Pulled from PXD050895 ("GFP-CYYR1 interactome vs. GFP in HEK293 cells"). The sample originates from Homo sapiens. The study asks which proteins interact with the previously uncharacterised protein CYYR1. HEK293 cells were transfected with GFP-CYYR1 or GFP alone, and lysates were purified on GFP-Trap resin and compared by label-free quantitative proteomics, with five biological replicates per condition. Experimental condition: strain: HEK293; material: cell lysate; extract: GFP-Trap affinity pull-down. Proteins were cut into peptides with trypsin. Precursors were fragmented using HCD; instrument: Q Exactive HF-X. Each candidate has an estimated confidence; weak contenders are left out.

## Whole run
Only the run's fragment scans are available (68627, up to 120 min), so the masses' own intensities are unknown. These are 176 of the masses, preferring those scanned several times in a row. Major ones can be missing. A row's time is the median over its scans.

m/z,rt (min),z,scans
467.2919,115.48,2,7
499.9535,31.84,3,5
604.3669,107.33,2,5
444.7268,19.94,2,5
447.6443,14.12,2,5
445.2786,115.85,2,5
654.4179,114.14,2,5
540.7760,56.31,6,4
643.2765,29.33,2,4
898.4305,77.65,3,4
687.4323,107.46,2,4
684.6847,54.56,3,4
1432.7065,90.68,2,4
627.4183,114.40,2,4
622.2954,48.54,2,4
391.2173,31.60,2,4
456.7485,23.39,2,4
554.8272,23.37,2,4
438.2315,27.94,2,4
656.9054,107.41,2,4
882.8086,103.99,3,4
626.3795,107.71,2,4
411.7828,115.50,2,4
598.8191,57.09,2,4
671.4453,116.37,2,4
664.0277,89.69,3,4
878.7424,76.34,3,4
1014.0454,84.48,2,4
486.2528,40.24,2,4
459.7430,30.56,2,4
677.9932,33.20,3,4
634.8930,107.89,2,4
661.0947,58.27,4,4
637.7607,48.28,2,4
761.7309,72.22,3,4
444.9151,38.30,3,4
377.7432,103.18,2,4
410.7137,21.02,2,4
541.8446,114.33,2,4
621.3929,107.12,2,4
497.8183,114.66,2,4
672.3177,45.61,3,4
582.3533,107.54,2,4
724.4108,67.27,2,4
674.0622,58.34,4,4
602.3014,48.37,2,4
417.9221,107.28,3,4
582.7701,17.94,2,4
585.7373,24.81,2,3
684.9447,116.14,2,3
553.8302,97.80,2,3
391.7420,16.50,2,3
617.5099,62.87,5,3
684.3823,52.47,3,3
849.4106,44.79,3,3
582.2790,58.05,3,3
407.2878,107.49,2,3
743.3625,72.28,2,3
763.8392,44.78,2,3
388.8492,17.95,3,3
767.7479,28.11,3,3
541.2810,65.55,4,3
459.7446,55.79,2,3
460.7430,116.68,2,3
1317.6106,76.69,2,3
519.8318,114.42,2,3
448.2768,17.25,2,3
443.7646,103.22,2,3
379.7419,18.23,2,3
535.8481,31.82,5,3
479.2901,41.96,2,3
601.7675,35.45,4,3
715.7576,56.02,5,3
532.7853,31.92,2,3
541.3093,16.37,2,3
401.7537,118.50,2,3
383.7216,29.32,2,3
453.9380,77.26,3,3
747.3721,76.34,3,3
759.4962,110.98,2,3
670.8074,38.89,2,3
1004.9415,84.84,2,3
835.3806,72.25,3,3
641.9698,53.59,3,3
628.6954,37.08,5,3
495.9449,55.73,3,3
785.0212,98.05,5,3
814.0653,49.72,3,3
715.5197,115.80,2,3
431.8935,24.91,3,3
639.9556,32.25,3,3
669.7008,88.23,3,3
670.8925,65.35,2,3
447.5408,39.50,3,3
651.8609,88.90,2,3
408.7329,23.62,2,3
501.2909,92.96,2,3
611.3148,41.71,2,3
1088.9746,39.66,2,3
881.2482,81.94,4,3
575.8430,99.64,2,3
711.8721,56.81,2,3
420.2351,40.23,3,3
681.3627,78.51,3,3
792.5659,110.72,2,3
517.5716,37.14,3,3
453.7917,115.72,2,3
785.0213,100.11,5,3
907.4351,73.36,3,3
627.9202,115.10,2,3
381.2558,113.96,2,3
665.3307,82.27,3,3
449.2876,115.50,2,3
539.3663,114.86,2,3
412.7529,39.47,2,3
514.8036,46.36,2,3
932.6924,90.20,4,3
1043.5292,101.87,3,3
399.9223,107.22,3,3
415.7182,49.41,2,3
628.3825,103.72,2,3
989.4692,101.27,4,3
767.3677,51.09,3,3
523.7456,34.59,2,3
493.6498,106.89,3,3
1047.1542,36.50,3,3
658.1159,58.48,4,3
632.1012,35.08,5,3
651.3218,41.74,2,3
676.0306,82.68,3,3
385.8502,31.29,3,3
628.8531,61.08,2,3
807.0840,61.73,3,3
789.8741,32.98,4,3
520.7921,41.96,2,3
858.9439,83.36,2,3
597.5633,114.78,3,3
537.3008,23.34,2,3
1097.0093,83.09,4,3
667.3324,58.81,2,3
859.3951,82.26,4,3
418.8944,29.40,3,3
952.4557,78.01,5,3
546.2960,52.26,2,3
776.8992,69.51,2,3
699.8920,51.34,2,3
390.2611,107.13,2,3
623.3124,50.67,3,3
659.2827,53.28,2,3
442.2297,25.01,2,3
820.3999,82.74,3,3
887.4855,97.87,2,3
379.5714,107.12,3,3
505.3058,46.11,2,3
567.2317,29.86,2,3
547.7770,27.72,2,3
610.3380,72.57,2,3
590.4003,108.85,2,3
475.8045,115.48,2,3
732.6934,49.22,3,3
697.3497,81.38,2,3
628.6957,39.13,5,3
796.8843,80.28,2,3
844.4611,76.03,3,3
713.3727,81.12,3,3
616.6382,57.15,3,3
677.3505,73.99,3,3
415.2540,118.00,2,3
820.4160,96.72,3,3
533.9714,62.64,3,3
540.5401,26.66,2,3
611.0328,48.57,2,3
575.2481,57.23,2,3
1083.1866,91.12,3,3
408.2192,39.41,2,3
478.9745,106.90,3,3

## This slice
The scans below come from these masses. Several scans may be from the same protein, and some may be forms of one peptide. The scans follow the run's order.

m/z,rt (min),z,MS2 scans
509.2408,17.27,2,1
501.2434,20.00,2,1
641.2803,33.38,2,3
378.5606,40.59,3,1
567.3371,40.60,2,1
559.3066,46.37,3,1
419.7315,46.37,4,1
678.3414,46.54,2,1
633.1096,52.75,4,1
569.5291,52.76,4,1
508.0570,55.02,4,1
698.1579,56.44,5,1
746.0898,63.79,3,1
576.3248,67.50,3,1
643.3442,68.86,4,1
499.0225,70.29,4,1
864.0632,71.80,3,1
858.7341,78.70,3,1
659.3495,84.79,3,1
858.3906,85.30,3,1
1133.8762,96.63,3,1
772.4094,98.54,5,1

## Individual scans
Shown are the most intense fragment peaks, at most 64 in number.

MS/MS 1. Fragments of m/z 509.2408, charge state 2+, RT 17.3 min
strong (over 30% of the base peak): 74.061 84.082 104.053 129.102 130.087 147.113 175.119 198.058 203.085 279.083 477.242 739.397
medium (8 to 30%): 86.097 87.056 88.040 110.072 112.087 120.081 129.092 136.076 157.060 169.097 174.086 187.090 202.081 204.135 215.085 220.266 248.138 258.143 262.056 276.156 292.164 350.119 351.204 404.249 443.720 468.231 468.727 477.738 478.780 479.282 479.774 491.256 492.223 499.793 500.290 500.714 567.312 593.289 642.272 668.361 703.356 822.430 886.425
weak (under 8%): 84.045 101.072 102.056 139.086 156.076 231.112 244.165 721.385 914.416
Peak labels: 74.061 (immonium T); 84.045 (immonium E-H2O); 84.082 (immonium K-NH3); 102.056 (immonium E); 104.053 (immonium M); 129.102 (y1-H2O); 130.087 (y1-NH3); 136.076 (immonium Y); 147.113 (y1); 215.085 (b2-CH4SO); 258.143 (y2-H2O); 276.156 (y2); 279.083 (b2); 350.119 (b3); 404.249 (y3); 443.720 (y7^2); 477.242 (precursor-CH4SO^2); 567.312 (y4); 668.361 (y5); 721.385 (y6-H2O); 739.397 (y6); 822.430 (y7-CH4SO); 886.425 (y7)
Rank 1: MM[Oxidation]ATYKEK 99%
From: Succinate dehydrogenase [ubiquinone] iron-sulfur subunit, mitochondrial (SDHB, P21912)

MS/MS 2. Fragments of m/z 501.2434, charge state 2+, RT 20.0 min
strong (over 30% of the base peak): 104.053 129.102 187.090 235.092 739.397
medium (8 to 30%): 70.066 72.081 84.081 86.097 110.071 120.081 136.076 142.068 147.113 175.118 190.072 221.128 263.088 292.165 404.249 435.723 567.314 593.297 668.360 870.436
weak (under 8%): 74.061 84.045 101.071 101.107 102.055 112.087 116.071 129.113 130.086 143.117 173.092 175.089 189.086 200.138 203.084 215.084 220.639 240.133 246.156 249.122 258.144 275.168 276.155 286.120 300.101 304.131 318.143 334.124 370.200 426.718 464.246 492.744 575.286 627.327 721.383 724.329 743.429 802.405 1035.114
Compared with scan 1, this peptide measures about 15.99 Da lighter. Shared peaks include that scan's y1, y2, y3, y4, y5 and y6. Moved by the same mass, divided by the ion's charge: that scan's b2 to 263.088, b3 to 334.124, y7 to 870.436, y7^2 to 435.723.
Peak labels: 74.061 (immonium T); 84.045 (immonium E-H2O); 84.081 (immonium K-NH3); 101.107 (immonium K); 102.055 (immonium E); 104.053 (immonium M); 129.102 (y1-H2O); 130.086 (y1-NH3); 136.076 (immonium Y); 147.113 (y1); 173.092 (int AT); 175.089 (int MA-CO); 203.084 (int MA); 235.092 (a2); 258.144 (y2-H2O); 263.088 (b2); 276.155 (y2); 286.120 (int MAT-H2O); 292.165 (int YK); 304.131 (int MAT); 334.124 (b3); 370.200 (y6^2); 404.249 (y3); 426.718 (y7-H2O^2); 435.723 (y7^2); 464.246 (int ATYK); 567.314 (y4); 668.360 (y5); 721.383 (y6-H2O); 739.397 (y6); 870.436 (y7)
Rank 1: MMATYKEK 99%
From: Succinate dehydrogenase [ubiquinone] iron-sulfur subunit, mitochondrial (SDHB, P21912)

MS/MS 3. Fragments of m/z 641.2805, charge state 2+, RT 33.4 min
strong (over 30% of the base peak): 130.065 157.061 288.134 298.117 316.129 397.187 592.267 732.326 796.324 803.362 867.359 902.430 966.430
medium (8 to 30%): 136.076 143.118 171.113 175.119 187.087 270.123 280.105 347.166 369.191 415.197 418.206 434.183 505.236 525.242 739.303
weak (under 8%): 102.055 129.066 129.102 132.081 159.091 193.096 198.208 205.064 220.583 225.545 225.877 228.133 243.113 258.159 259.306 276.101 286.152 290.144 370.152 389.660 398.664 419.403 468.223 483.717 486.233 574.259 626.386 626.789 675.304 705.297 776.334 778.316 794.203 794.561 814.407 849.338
Peak labels: none
Rank 1: unidentified

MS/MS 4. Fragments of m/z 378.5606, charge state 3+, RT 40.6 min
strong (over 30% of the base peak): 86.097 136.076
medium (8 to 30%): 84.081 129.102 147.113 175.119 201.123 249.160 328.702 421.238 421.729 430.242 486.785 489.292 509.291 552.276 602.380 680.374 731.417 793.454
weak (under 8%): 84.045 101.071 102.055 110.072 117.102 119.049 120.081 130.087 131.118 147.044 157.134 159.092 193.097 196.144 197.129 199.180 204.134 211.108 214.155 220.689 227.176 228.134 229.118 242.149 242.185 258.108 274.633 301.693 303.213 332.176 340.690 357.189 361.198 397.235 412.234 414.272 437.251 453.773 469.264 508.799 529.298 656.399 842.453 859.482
Peak labels: 84.045 (immonium Q-NH3); 84.081 (immonium K-NH3); 86.097 (immonium L/I); 101.071 (immonium Q); 136.076 (immonium Y); 175.119 (y1); 199.180 (int IL-CO); 211.108 (b2-NH3); 214.155 (int QI-CO); 227.176 (int IL); 228.134 (b2); 242.149 (int QI); 242.185 (int LK); 332.176 (y5-NH3^2); 340.690 (y5^2); 397.235 (y6^2); 437.251 (y3); 453.773 (y7^2); 508.799 (y8-H2O^2); 509.291 (y8-NH3^2); 552.276 (y4); 680.374 (y5); 793.454 (y6)
Rank 1: VQILKDYVR 99%
From: ATP-citrate synthase (ACLY, P53396)
Probable second peptide in the scan: YIQELWRK, 3+, precursor 379.21. Ions: 147.113 (y1); 303.213 (y2); 489.292 (y3); 602.380 (y4); 731.417 (y5); 859.482 (y6)

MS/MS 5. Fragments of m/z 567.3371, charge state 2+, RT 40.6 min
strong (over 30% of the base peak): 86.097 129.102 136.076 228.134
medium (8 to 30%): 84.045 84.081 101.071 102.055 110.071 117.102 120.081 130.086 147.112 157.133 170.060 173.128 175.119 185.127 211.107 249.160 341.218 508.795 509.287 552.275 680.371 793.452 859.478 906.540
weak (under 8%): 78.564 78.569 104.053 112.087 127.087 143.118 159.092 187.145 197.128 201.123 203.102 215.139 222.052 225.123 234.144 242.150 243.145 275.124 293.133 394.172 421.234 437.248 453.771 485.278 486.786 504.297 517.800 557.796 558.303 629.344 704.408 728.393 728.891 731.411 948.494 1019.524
The same neutral mass as scan 4, at another charge and at about the same time. Recurring here: that scan's b2, y1, y3, y4, y5, y6 and y7^2.
Peak labels: 84.045 (immonium Q-NH3); 84.081 (immonium K-NH3); 86.097 (immonium L/I); 101.071 (immonium Q); 112.087 (immonium R-NH3); 136.076 (immonium Y); 175.119 (y1); 211.107 (b2-NH3); 228.134 (b2); 242.150 (int QI); 341.218 (b3); 437.248 (y3); 453.771 (y7^2); 508.795 (y8-H2O^2); 509.287 (y8-NH3^2); 517.800 (y8^2); 552.275 (y4); 680.371 (y5); 793.452 (y6); 906.540 (y7)
Rank 1: VQILKDYVR 99%
From: ATP-citrate synthase (ACLY, P53396)

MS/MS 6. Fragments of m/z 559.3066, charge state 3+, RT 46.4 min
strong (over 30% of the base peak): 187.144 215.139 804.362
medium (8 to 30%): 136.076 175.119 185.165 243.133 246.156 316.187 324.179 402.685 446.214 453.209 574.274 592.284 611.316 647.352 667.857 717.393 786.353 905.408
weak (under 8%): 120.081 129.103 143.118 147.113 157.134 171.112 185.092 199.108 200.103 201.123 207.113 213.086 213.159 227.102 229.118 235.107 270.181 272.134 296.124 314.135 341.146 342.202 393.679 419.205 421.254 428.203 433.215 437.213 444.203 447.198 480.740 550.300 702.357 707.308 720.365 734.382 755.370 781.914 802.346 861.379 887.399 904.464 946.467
Peak labels: 129.103 (y1-H2O); 147.113 (y1); 215.139 (a2); 243.133 (b2); 342.202 (b3); 611.316 (y11^2); 667.857 (y12^2); 717.393 (y13^2); 781.914 (y14^2)
Rank 1: IEVIEIMTDRGSGKK 90%
From: Heterogeneous nuclear ribonucleoprotein A1 (HNRNPA1, P09651) (or a close relative)

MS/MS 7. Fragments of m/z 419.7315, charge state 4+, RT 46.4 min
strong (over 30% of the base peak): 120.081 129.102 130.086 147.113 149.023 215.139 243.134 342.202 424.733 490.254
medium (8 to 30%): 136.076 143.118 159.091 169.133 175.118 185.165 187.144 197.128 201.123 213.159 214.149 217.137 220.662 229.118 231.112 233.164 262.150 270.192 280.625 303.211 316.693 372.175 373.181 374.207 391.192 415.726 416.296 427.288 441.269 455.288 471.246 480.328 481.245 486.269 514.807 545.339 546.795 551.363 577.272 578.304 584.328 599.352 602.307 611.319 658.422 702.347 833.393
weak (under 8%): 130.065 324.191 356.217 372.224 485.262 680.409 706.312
The same neutral mass as scan 6, at another charge and at about the same time. The peaks in common include scan 6's b2, b3, y1 and y11^2.
Peak labels: 129.102 (y1-H2O); 130.086 (y1-NH3); 147.113 (y1); 185.165 (int VI-CO); 201.123 (int EV-CO); 213.159 (int VI); 215.139 (a2); 229.118 (int EV); 243.134 (b2); 316.693 (y6^2); 324.191 (b3-H2O); 342.202 (b3); 356.217 (int IEI); 373.181 (int TDR); 374.207 (y7^2); 415.726 (y8-H2O^2); 424.733 (y8^2); 427.288 (a4); 455.288 (b4); 471.246 (int EVIE); 481.245 (y9-H2O^2); 490.254 (y9^2); 546.795 (y10^2); 584.328 (b5); 602.307 (y11-H2O^2); 611.319 (y11^2)
Rank 1: IEVIEIMTDRGSGKK 99%
From: Heterogeneous nuclear ribonucleoprotein A1 (HNRNPA1, P09651) (or a close relative)

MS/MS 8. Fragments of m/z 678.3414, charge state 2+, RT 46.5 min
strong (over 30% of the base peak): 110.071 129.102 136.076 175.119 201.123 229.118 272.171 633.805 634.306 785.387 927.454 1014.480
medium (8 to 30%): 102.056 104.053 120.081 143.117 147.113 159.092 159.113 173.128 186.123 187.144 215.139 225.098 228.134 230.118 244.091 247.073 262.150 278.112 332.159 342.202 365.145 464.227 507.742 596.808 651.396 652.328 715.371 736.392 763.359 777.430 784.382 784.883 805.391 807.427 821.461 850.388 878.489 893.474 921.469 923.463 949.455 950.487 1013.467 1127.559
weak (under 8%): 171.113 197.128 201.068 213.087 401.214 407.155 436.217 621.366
Peak labels: none
Rank 1: no reliable match

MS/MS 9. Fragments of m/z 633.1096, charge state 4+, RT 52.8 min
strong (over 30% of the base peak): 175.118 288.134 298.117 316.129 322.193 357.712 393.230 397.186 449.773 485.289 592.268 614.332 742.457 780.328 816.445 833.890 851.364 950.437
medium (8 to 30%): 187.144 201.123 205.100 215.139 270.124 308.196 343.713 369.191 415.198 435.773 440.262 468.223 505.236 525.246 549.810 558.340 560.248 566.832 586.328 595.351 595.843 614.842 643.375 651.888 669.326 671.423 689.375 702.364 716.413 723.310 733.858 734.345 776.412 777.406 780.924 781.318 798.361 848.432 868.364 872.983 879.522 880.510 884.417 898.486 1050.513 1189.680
Peak labels: 175.118 (y1); 322.193 (b5^2); 357.712 (b6^2); 393.230 (b7^2); 440.262 (y8^2); 449.773 (b8^2); 485.289 (b9^2); 549.810 (b10^2); 558.340 (y5); 566.832 (y11^2); 595.351 (y12^2); 614.332 (b11^2); 643.375 (b5); 651.888 (y13^2); 671.423 (y6); 716.413 (y14^2); 742.457 (y7); 776.412 (b15^2); 780.924 (y15^2); 816.445 (y16^2); 872.983 (y17^2); 879.522 (y8); 880.510 (b8-H2O); 1189.680 (y12)
Rank 1: HRLVHAALAEELGGPVHALAIQAR 99%
From: BolA-like protein 1 (BOLA1, Q9Y3E2)

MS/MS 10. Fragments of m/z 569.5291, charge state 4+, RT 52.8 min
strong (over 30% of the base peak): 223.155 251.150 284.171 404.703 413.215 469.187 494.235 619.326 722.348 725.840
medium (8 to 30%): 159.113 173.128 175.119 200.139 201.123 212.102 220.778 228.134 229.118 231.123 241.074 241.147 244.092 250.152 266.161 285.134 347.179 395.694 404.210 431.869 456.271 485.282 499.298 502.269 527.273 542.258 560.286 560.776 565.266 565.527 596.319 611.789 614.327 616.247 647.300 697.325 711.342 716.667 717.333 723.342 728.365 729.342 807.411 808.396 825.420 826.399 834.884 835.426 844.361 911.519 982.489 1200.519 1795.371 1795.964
Peak labels: 200.139 (int LN-CO); 201.123 (int ID-CO); 212.102 (int PN); 223.155 (a2); 228.134 (int LN); 229.118 (int ID); 241.074 (int HC); 241.147 (y4-H2O^2); 244.092 (int NE); 250.152 (y4^2); 251.150 (b2); 266.161 (y2-H2O); 284.171 (y2); 285.134 (int FH); 347.179 (b3-H2O); 404.210 (y7-H2O^2); 404.703 (y7-NH3^2); 413.215 (y7^2); 431.869 (y11^3); 469.187 (int HCID); 494.235 (b4); 499.298 (y4); 527.273 (y9^2); 542.258 (int PNDSK); 560.286 (b9^2); 565.266 (precursor-NH3^4); 596.319 (y5-H2O); 611.789 (b10^2); 614.327 (y5); 647.300 (y11^2); 711.342 (y6-NH3); 717.333 (b12-NH3^2); 722.348 (b6); 725.840 (b12^2); 728.365 (y6); 807.411 (y7-H2O); 808.396 (y7-NH3); 825.420 (y7); 834.884 (y14^2); 835.426 (b7); 982.489 (b8)
Rank 1: HLNEIDLFHCIDPNDSKHK 99%
From: Prostaglandin E synthase 3 (PTGES3, Q15185)

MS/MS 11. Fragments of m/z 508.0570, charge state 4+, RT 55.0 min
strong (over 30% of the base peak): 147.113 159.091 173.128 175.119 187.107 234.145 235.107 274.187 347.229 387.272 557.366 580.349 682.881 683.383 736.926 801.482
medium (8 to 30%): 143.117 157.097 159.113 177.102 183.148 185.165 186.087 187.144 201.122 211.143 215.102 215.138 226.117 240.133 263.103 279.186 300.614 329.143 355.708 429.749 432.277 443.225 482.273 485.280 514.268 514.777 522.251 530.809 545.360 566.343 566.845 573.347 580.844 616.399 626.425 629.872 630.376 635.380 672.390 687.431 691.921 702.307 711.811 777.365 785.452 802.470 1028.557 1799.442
Peak labels: 147.113 (y1); 201.122 (a2); 234.145 (y2); 279.186 (y5^2); 347.229 (y3); 355.708 (b6-NH3^2); 530.809 (b9^2); 557.366 (y5); 580.349 (b10^2); 629.872 (b11^2); 630.376 (b11^2+i); 672.390 (y6); 736.926 (b13^2); 785.452 (b14^2)
Rank 1: LDKEKLPVHVVVDPILSK 99%
From: DNA repair and recombination protein RAD54-like (RAD54L, Q92698)

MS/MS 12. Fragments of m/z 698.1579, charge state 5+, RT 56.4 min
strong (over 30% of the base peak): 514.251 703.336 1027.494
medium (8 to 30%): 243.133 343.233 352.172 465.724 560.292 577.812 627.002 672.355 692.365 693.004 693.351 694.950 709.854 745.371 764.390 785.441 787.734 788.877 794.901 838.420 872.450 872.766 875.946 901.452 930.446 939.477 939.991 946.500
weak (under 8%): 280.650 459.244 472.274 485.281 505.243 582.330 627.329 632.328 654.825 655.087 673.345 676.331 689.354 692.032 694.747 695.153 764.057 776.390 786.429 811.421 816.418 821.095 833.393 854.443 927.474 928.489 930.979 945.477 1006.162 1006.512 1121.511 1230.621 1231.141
Peak labels: 243.133 (int LE); 280.650 (y4^2); 343.233 (b3); 459.244 (y3); 465.724 (y8^2); 472.274 (b4); 505.243 (y9-H2O^2); 514.251 (y9^2); 560.292 (y4); 672.355 (b6); 694.747 (precursor-NH3^5); 694.950 (precursor-NH3^5+i); 695.153 (precursor-NH3^5+2i); 764.057 (b21^3); 764.390 (b21^3+i); 785.441 (b7); 787.734 (b22^3); 833.393 (y7); 872.450 (y24^3); 901.452 (y25^3); 930.446 (y8); 1027.494 (y9); 1230.621 (b23^2)
Rank 1: TKLEEALSPEVLELRNESGGHAVPPGSETHFR 90%
From: BolA-like protein 1 (BOLA1, Q9Y3E2)

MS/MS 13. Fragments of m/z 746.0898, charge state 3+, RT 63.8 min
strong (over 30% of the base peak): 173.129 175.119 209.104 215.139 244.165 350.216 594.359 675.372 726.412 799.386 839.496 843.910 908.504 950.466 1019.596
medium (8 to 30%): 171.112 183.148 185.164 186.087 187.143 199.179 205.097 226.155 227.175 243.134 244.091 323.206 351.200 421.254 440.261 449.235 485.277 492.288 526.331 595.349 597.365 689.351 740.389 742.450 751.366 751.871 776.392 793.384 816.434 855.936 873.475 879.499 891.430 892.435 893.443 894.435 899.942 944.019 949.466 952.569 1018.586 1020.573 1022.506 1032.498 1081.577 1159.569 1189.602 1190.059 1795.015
Relative to scan 9, the neutral mass is about 293.16 Da lighter. The peaks in common include scan 9's y1, y7, y8^2, y12^2 and y16^2. Shifted by that mass: scan 9's b5 to 350.216 (b3 here).
Peak labels: 175.119 (y1); 185.164 (a2); 350.216 (b3); 421.254 (b4); 440.261 (y8^2); 492.288 (b5); 595.349 (y12^2); 675.372 (y20^3); 742.450 (y7); 816.434 (y16^2); 879.499 (y8); 908.504 (y18^2); 944.019 (y19^2)
Rank 1: LVHAALAEELGGPVHALAIQAR 90%
From: BolA-like protein 1 (BOLA1, Q9Y3E2)

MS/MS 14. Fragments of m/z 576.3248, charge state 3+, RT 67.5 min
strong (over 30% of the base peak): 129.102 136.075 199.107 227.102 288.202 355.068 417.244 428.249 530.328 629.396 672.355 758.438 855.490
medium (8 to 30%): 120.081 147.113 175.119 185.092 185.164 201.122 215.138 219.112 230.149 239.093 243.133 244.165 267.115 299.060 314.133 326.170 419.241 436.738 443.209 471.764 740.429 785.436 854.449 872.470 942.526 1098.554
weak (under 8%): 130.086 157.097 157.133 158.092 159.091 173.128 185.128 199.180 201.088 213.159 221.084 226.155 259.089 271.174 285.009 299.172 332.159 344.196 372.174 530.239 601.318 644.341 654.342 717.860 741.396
Peak labels: 157.097 (int SP-CO); 157.133 (int AL-CO); 158.092 (y1-NH3); 173.128 (int LS-CO); 175.119 (y1); 185.092 (int SP); 185.128 (int AL); 185.164 (int VL-CO); 199.107 (int PE-CO); 201.088 (int EA); 201.122 (int LS); 213.159 (int VL); 215.138 (int LE-CO); 227.102 (int PE); 230.149 (b2); 243.133 (int LE); 271.174 (y2-NH3); 288.202 (y2); 314.133 (int SPE); 326.170 (int PEV); 372.174 (int LEE); 417.244 (y3); 419.241 (y7-H2O^2); 428.249 (y7^2); 436.738 (b8^2); 443.209 (int LEEA); 471.764 (y8^2); 530.328 (y4); 601.318 (b5); 629.396 (y5); 654.342 (b6-H2O); 672.355 (b6); 740.429 (y6-H2O); 758.438 (y6); 785.436 (b7); 855.490 (y7); 872.470 (b8); 942.526 (y8); 1098.554 (b10)
Rank 1: TKLEEALSPEVLELR 98%
From: BolA-like protein 1 (BOLA1, Q9Y3E2)

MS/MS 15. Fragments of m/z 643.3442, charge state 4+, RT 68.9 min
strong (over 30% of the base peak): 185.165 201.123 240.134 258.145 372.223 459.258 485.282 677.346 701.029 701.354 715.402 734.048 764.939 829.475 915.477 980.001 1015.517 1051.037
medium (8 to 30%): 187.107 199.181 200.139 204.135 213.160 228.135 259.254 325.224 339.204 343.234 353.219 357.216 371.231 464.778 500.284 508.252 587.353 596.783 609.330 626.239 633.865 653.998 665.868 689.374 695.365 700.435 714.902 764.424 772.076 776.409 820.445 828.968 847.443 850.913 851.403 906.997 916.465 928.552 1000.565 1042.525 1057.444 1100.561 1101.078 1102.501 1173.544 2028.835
Peak labels: 185.165 (int LV-CO); 187.107 (y2-NH3); 201.123 (int SL); 204.135 (y2); 213.160 (int LV); 240.134 (b3-H2O); 258.145 (b3); 343.234 (a4); 353.219 (b4-H2O); 357.216 (int GSLV); 371.231 (b4); 372.223 (y4); 459.258 (y5); 464.778 (y9^2); 587.353 (y6); 677.346 (y18^3); 700.435 (y7); 701.029 (y19^3); 734.048 (y20^3); 829.475 (y8); 915.477 (y16^2); 928.552 (y9); 980.001 (y17^2); 1015.517 (y18^2); 1042.525 (y19-NH3^2); 1051.037 (y19^2); 1100.561 (y20^2)
Rank 1: LGSLVAAEWRPEEGFVELKSPAGK 99%
From: tRNA-splicing endonuclease subunit Sen54 (TSEN54, Q7Z6J9)

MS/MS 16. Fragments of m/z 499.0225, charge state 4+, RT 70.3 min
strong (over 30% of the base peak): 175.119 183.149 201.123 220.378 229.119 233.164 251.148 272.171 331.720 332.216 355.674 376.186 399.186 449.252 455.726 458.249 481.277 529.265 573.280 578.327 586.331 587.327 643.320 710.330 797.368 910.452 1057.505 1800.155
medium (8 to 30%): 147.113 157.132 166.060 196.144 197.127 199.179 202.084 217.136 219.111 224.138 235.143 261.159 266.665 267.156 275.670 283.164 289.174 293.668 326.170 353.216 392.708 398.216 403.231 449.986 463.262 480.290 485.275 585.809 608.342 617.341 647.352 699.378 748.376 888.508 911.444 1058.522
Peak labels: 175.119 (y1); 224.138 (b2-H2O); 272.171 (y2); 289.174 (b5-H2O^2); 326.170 (int PID); 353.216 (b3-NH3); 355.674 (y5^2); 376.186 (int DIF); 399.186 (y6^2); 403.231 (b7-H2O^2); 455.726 (y7^2); 458.249 (y3); 480.290 (b4-H2O); 481.277 (b4-NH3); 529.265 (y8^2); 573.280 (y4); 578.327 (b5-NH3); 585.809 (y9^2); 643.320 (y10^2); 710.330 (y5); 748.376 (y12^2); 797.368 (y6); 910.452 (y7); 1057.505 (y8)
Rank 1: QLKQPIDIFLSHDWPR 99%
From: Lariat debranching enzyme (DBR1, Q9UK59)

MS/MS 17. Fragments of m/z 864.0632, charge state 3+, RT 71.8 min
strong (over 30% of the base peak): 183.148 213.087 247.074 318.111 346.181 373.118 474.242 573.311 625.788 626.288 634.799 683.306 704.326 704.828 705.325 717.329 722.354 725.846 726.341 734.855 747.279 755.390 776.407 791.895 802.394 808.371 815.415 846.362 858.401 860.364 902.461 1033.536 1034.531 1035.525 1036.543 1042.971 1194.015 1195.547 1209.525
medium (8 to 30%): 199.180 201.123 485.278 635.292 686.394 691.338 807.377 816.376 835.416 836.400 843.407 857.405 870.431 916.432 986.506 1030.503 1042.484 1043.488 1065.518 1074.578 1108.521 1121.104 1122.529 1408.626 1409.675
Peak labels: 625.788 (b10-H2O^2); 626.288 (b10-NH3^2); 634.799 (b10^2); 691.338 (b11^2); 725.846 (b12-H2O^2); 726.341 (b12-NH3^2); 734.855 (b12^2); 747.279 (y6); 755.390 (b6); 807.377 (b13-H2O^2); 816.376 (b13^2); 835.416 (b7-NH3); 857.405 (b14-NH3^2); 858.401 (precursor-NH3^3); 860.364 (y7); 1035.525 (b17^2); 1209.525 (y10)
Rank 1: QGLYRHPWDDISYVLPEHM[Oxidation]SM 70%; alternatively QGLYRHPWDDISYVLPEHMSM[Oxidation] 20%
These differ only in where the modification sits.
From: ATP-citrate synthase (ACLY, P53396)

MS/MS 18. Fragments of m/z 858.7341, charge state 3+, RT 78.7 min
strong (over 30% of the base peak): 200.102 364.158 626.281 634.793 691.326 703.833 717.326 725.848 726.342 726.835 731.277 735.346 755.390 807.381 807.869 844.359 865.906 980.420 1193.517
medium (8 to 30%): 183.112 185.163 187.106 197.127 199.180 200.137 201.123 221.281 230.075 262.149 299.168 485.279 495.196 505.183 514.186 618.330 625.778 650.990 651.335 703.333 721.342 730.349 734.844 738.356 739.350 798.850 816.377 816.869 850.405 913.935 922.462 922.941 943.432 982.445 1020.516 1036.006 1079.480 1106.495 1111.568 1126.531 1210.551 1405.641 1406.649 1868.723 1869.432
Peak labels: 183.112 (int IS-H2O); 201.123 (int IS); 299.168 (b3); 364.158 (int PEH); 495.196 (int PEHM); 505.183 (y4); 514.186 (int PWDD); 618.330 (b5); 625.778 (b10-H2O^2); 626.281 (b10-NH3^2); 634.793 (b10^2); 691.326 (b11^2); 725.848 (b12-H2O^2); 726.342 (b12-NH3^2); 731.277 (y6); 734.844 (b12^2); 735.346 (b12^2+i); 738.356 (b6-NH3); 755.390 (b6); 807.381 (b13-H2O^2); 807.869 (b13-NH3^2); 816.377 (b13^2); 844.359 (y7); 865.906 (b14^2); 913.935 (b15-NH3^2); 922.462 (b15^2); 943.432 (y8); 1020.516 (b8-H2O); 1106.495 (y9); 1193.517 (y10)
Rank 1: QGLYRHPWDDISYVLPEHMSM 99%
From: ATP-citrate synthase (ACLY, P53396)

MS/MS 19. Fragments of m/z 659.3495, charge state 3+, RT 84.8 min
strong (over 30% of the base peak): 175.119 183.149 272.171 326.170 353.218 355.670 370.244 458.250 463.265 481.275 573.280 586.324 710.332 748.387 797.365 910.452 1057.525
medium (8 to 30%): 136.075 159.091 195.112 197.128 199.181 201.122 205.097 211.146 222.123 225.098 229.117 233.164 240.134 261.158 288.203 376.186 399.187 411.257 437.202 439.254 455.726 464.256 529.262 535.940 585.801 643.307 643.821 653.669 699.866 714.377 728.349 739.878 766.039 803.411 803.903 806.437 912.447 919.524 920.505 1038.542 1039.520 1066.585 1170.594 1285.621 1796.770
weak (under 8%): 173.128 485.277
Compared with scan 16, the neutral mass is about 17.03 Da lighter. Shared peaks include scan 16's y6^2, y7, y7^2, y8, y8^2, y9^2, y10^2 and y12^2.
Peak labels: 159.091 (immonium W); 173.128 (int LS-CO); 175.119 (y1); 197.128 (a2); 201.122 (int LS); 225.098 (int SH); 229.117 (int ID); 233.164 (int IF-CO); 261.158 (int IF); 272.171 (y2); 326.170 (int PID); 353.218 (b3); 355.670 (y5^2); 370.244 (int LKQ); 376.186 (int DIF); 399.187 (y6^2); 439.254 (int PIDI); 455.726 (y7^2); 458.250 (y3); 463.265 (b4-H2O); 464.256 (b4-NH3); 481.275 (b4); 529.262 (y8^2); 573.280 (y4); 585.801 (y9^2); 586.324 (int PIDIF); 643.307 (y10^2); 653.669 (precursor-NH3^3); 699.866 (y11^2); 710.332 (y5); 739.878 (y12-NH3^2); 748.387 (y12^2); 797.365 (y6); 803.411 (y13-H2O^2); 803.903 (y13-NH3^2); 806.437 (b7); 910.452 (y7); 919.524 (b8); 1039.520 (y8-H2O); 1057.525 (y8); 1066.585 (b9); 1170.594 (y9); 1285.621 (y10)
Rank 1: [Gln->pyro-Glu]-QLKQPIDIFLSHDWPR 95%
From: Lariat debranching enzyme (DBR1, Q9UK59)

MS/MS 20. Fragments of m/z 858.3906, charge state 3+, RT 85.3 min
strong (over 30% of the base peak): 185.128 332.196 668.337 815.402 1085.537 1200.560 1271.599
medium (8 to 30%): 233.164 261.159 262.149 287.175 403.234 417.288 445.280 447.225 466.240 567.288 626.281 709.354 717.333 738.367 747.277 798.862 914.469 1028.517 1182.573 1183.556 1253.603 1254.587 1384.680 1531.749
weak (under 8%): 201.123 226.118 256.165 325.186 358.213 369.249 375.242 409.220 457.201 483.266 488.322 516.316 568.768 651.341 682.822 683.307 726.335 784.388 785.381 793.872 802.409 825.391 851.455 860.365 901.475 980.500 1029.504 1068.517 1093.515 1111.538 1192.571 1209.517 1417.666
Peak labels: 568.768 (b9^2); 626.281 (b10^2); 682.822 (b11^2); 717.333 (b12-H2O^2); 726.335 (b12^2); 738.367 (b6); 747.277 (y6); 798.862 (b13-H2O^2); 860.365 (y7); 1209.517 (y10)
Rank 1: [Gln->pyro-Glu]-QGLYRHPWDDISYVLPEHM[Oxidation]SM 85%; alternatively [Gln->pyro-Glu]-QGLYRHPWDDISYVLPEHMSM[Oxidation] 5%
These differ only in where the modification sits.
From: ATP-citrate synthase (ACLY, P53396)

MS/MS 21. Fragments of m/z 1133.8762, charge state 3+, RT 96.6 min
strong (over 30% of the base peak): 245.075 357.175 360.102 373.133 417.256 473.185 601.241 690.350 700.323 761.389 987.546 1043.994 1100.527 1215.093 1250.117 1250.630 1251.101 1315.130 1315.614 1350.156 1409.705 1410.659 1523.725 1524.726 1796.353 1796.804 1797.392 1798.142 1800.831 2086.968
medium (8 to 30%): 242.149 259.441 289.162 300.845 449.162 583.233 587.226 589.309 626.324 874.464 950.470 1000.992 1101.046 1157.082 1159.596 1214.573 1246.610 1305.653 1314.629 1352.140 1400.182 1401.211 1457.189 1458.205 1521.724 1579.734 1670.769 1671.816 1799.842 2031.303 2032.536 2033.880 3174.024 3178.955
Peak labels: 242.149 (b3); 245.075 (int DE); 289.162 (y3); 357.175 (b4); 360.102 (int DED); 417.256 (y4); 473.185 (int IDED); 583.233 (b6-H2O); 589.309 (y6); 601.241 (b6); 690.350 (y7); 700.323 (b7); 761.389 (y8); 874.464 (y9); 987.546 (y10); 1043.994 (y20^2); 1100.527 (y21^2); 1157.082 (y22^2); 1159.596 (y12); 1214.573 (y23^2); 1246.610 (y13); 1250.117 (y24^2); 1305.653 (y25-H2O^2); 1314.629 (y25^2); 1315.130 (y25^2+i); 1350.156 (y26^2); 1409.705 (y14); 1457.189 (y28^2); 1521.724 (y29^2); 1523.725 (y15); 1524.726 (y15+i); 1799.842 (y17); 1800.831 (y17+i); 2086.968 (y20)
Rank 1: GAIDEDVAEADIISTVEFNYSGDLLATGDKGGR via the M+1 peak 99%
From: Serine/threonine-protein phosphatase 2A 55 kDa regulatory subunit B delta isoform (PPP2R2D, Q66LE6)

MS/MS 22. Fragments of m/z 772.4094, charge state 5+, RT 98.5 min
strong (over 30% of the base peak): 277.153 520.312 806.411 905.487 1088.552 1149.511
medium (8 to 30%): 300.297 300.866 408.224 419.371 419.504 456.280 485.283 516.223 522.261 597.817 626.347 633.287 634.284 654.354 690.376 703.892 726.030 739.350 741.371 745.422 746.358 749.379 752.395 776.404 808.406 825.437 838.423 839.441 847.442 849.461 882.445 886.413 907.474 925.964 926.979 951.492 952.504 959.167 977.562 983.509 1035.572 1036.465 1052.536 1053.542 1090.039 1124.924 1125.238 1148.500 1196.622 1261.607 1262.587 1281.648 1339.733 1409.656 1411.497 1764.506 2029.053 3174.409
Peak labels: 277.153 (b2); 456.280 (int VIKD); 520.312 (y4); 626.347 (y10-NH3^2); 726.030 (y18^3); 741.371 (int PHMYVI); 745.422 (y6-NH3); 825.437 (y13^2); 849.461 (y7); 882.445 (y14^2); 925.964 (y15^2); 977.562 (y8); 1088.552 (y18^2); 1339.733 (y11)
Rank 1: IYPLPHMYVIKDLVPDLSNFYAQYKSIEPYLK 90%
From: Succinate dehydrogenase [ubiquinone] iron-sulfur subunit, mitochondrial (SDHB, P21912)

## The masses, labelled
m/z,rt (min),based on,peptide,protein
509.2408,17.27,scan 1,MM[Oxidation]ATYKEK,SDHB
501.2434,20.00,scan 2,MMATYKEK,SDHB
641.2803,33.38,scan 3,unlabelled,-
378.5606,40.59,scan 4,VQILKDYVR,ACLY
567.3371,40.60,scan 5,VQILKDYVR,ACLY
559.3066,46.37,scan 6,IEVIEIMTDRGSGKK,HNRNPA1 (or a close relative)
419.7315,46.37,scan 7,IEVIEIMTDRGSGKK,HNRNPA1 (or a close relative)
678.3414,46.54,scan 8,unlabelled,-
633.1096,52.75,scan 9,HRLVHAALAEELGGPVHALAIQAR,BOLA1
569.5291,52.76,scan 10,HLNEIDLFHCIDPNDSKHK,PTGES3
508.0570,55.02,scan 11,LDKEKLPVHVVVDPILSK,RAD54L
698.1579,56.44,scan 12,TKLEEALSPEVLELRNESGGHAVPPGSETHFR,BOLA1
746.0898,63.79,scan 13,LVHAALAEELGGPVHALAIQAR,BOLA1
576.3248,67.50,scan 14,TKLEEALSPEVLELR,BOLA1
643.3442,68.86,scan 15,LGSLVAAEWRPEEGFVELKSPAGK,TSEN54
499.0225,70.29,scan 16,QLKQPIDIFLSHDWPR,DBR1
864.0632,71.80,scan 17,QGLYRHPWDDISYVLPEHM[Oxidation]SM (site uncertain),ACLY
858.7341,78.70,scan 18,QGLYRHPWDDISYVLPEHMSM,ACLY
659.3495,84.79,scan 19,[Gln->pyro-Glu]-QLKQPIDIFLSHDWPR,DBR1
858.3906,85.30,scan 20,[Gln->pyro-Glu]-QGLYRHPWDDISYVLPEHM[Oxidation]SM (site uncertain),ACLY
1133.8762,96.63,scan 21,GAIDEDVAEADIISTVEFNYSGDLLATGDKGGR via the M+1 peak,PPP2R2D
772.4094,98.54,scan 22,IYPLPHMYVIKDLVPDLSNFYAQYKSIEPYLK,SDHB

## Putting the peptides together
- Scans 1, 2 and 22: 2 peptides of Succinate dehydrogenase [ubiquinone] iron-sulfur subunit, mitochondrial (SDHB, P21912). These scans cover residues 127-158 and 269-276 of its 280 residues.
- Scans 4, 5, 17, 18 and 20: 2 peptides of ATP-citrate synthase (ACLY, P53396). These scans cover residues 987-995 and 1081-1101 of its 1101 residues.
- Scans 9, 12, 13 and 14: 4 peptides of BolA-like protein 1 (BOLA1, Q9Y3E2). These scans cover residues 38-69 and 86-109 of its 137 residues.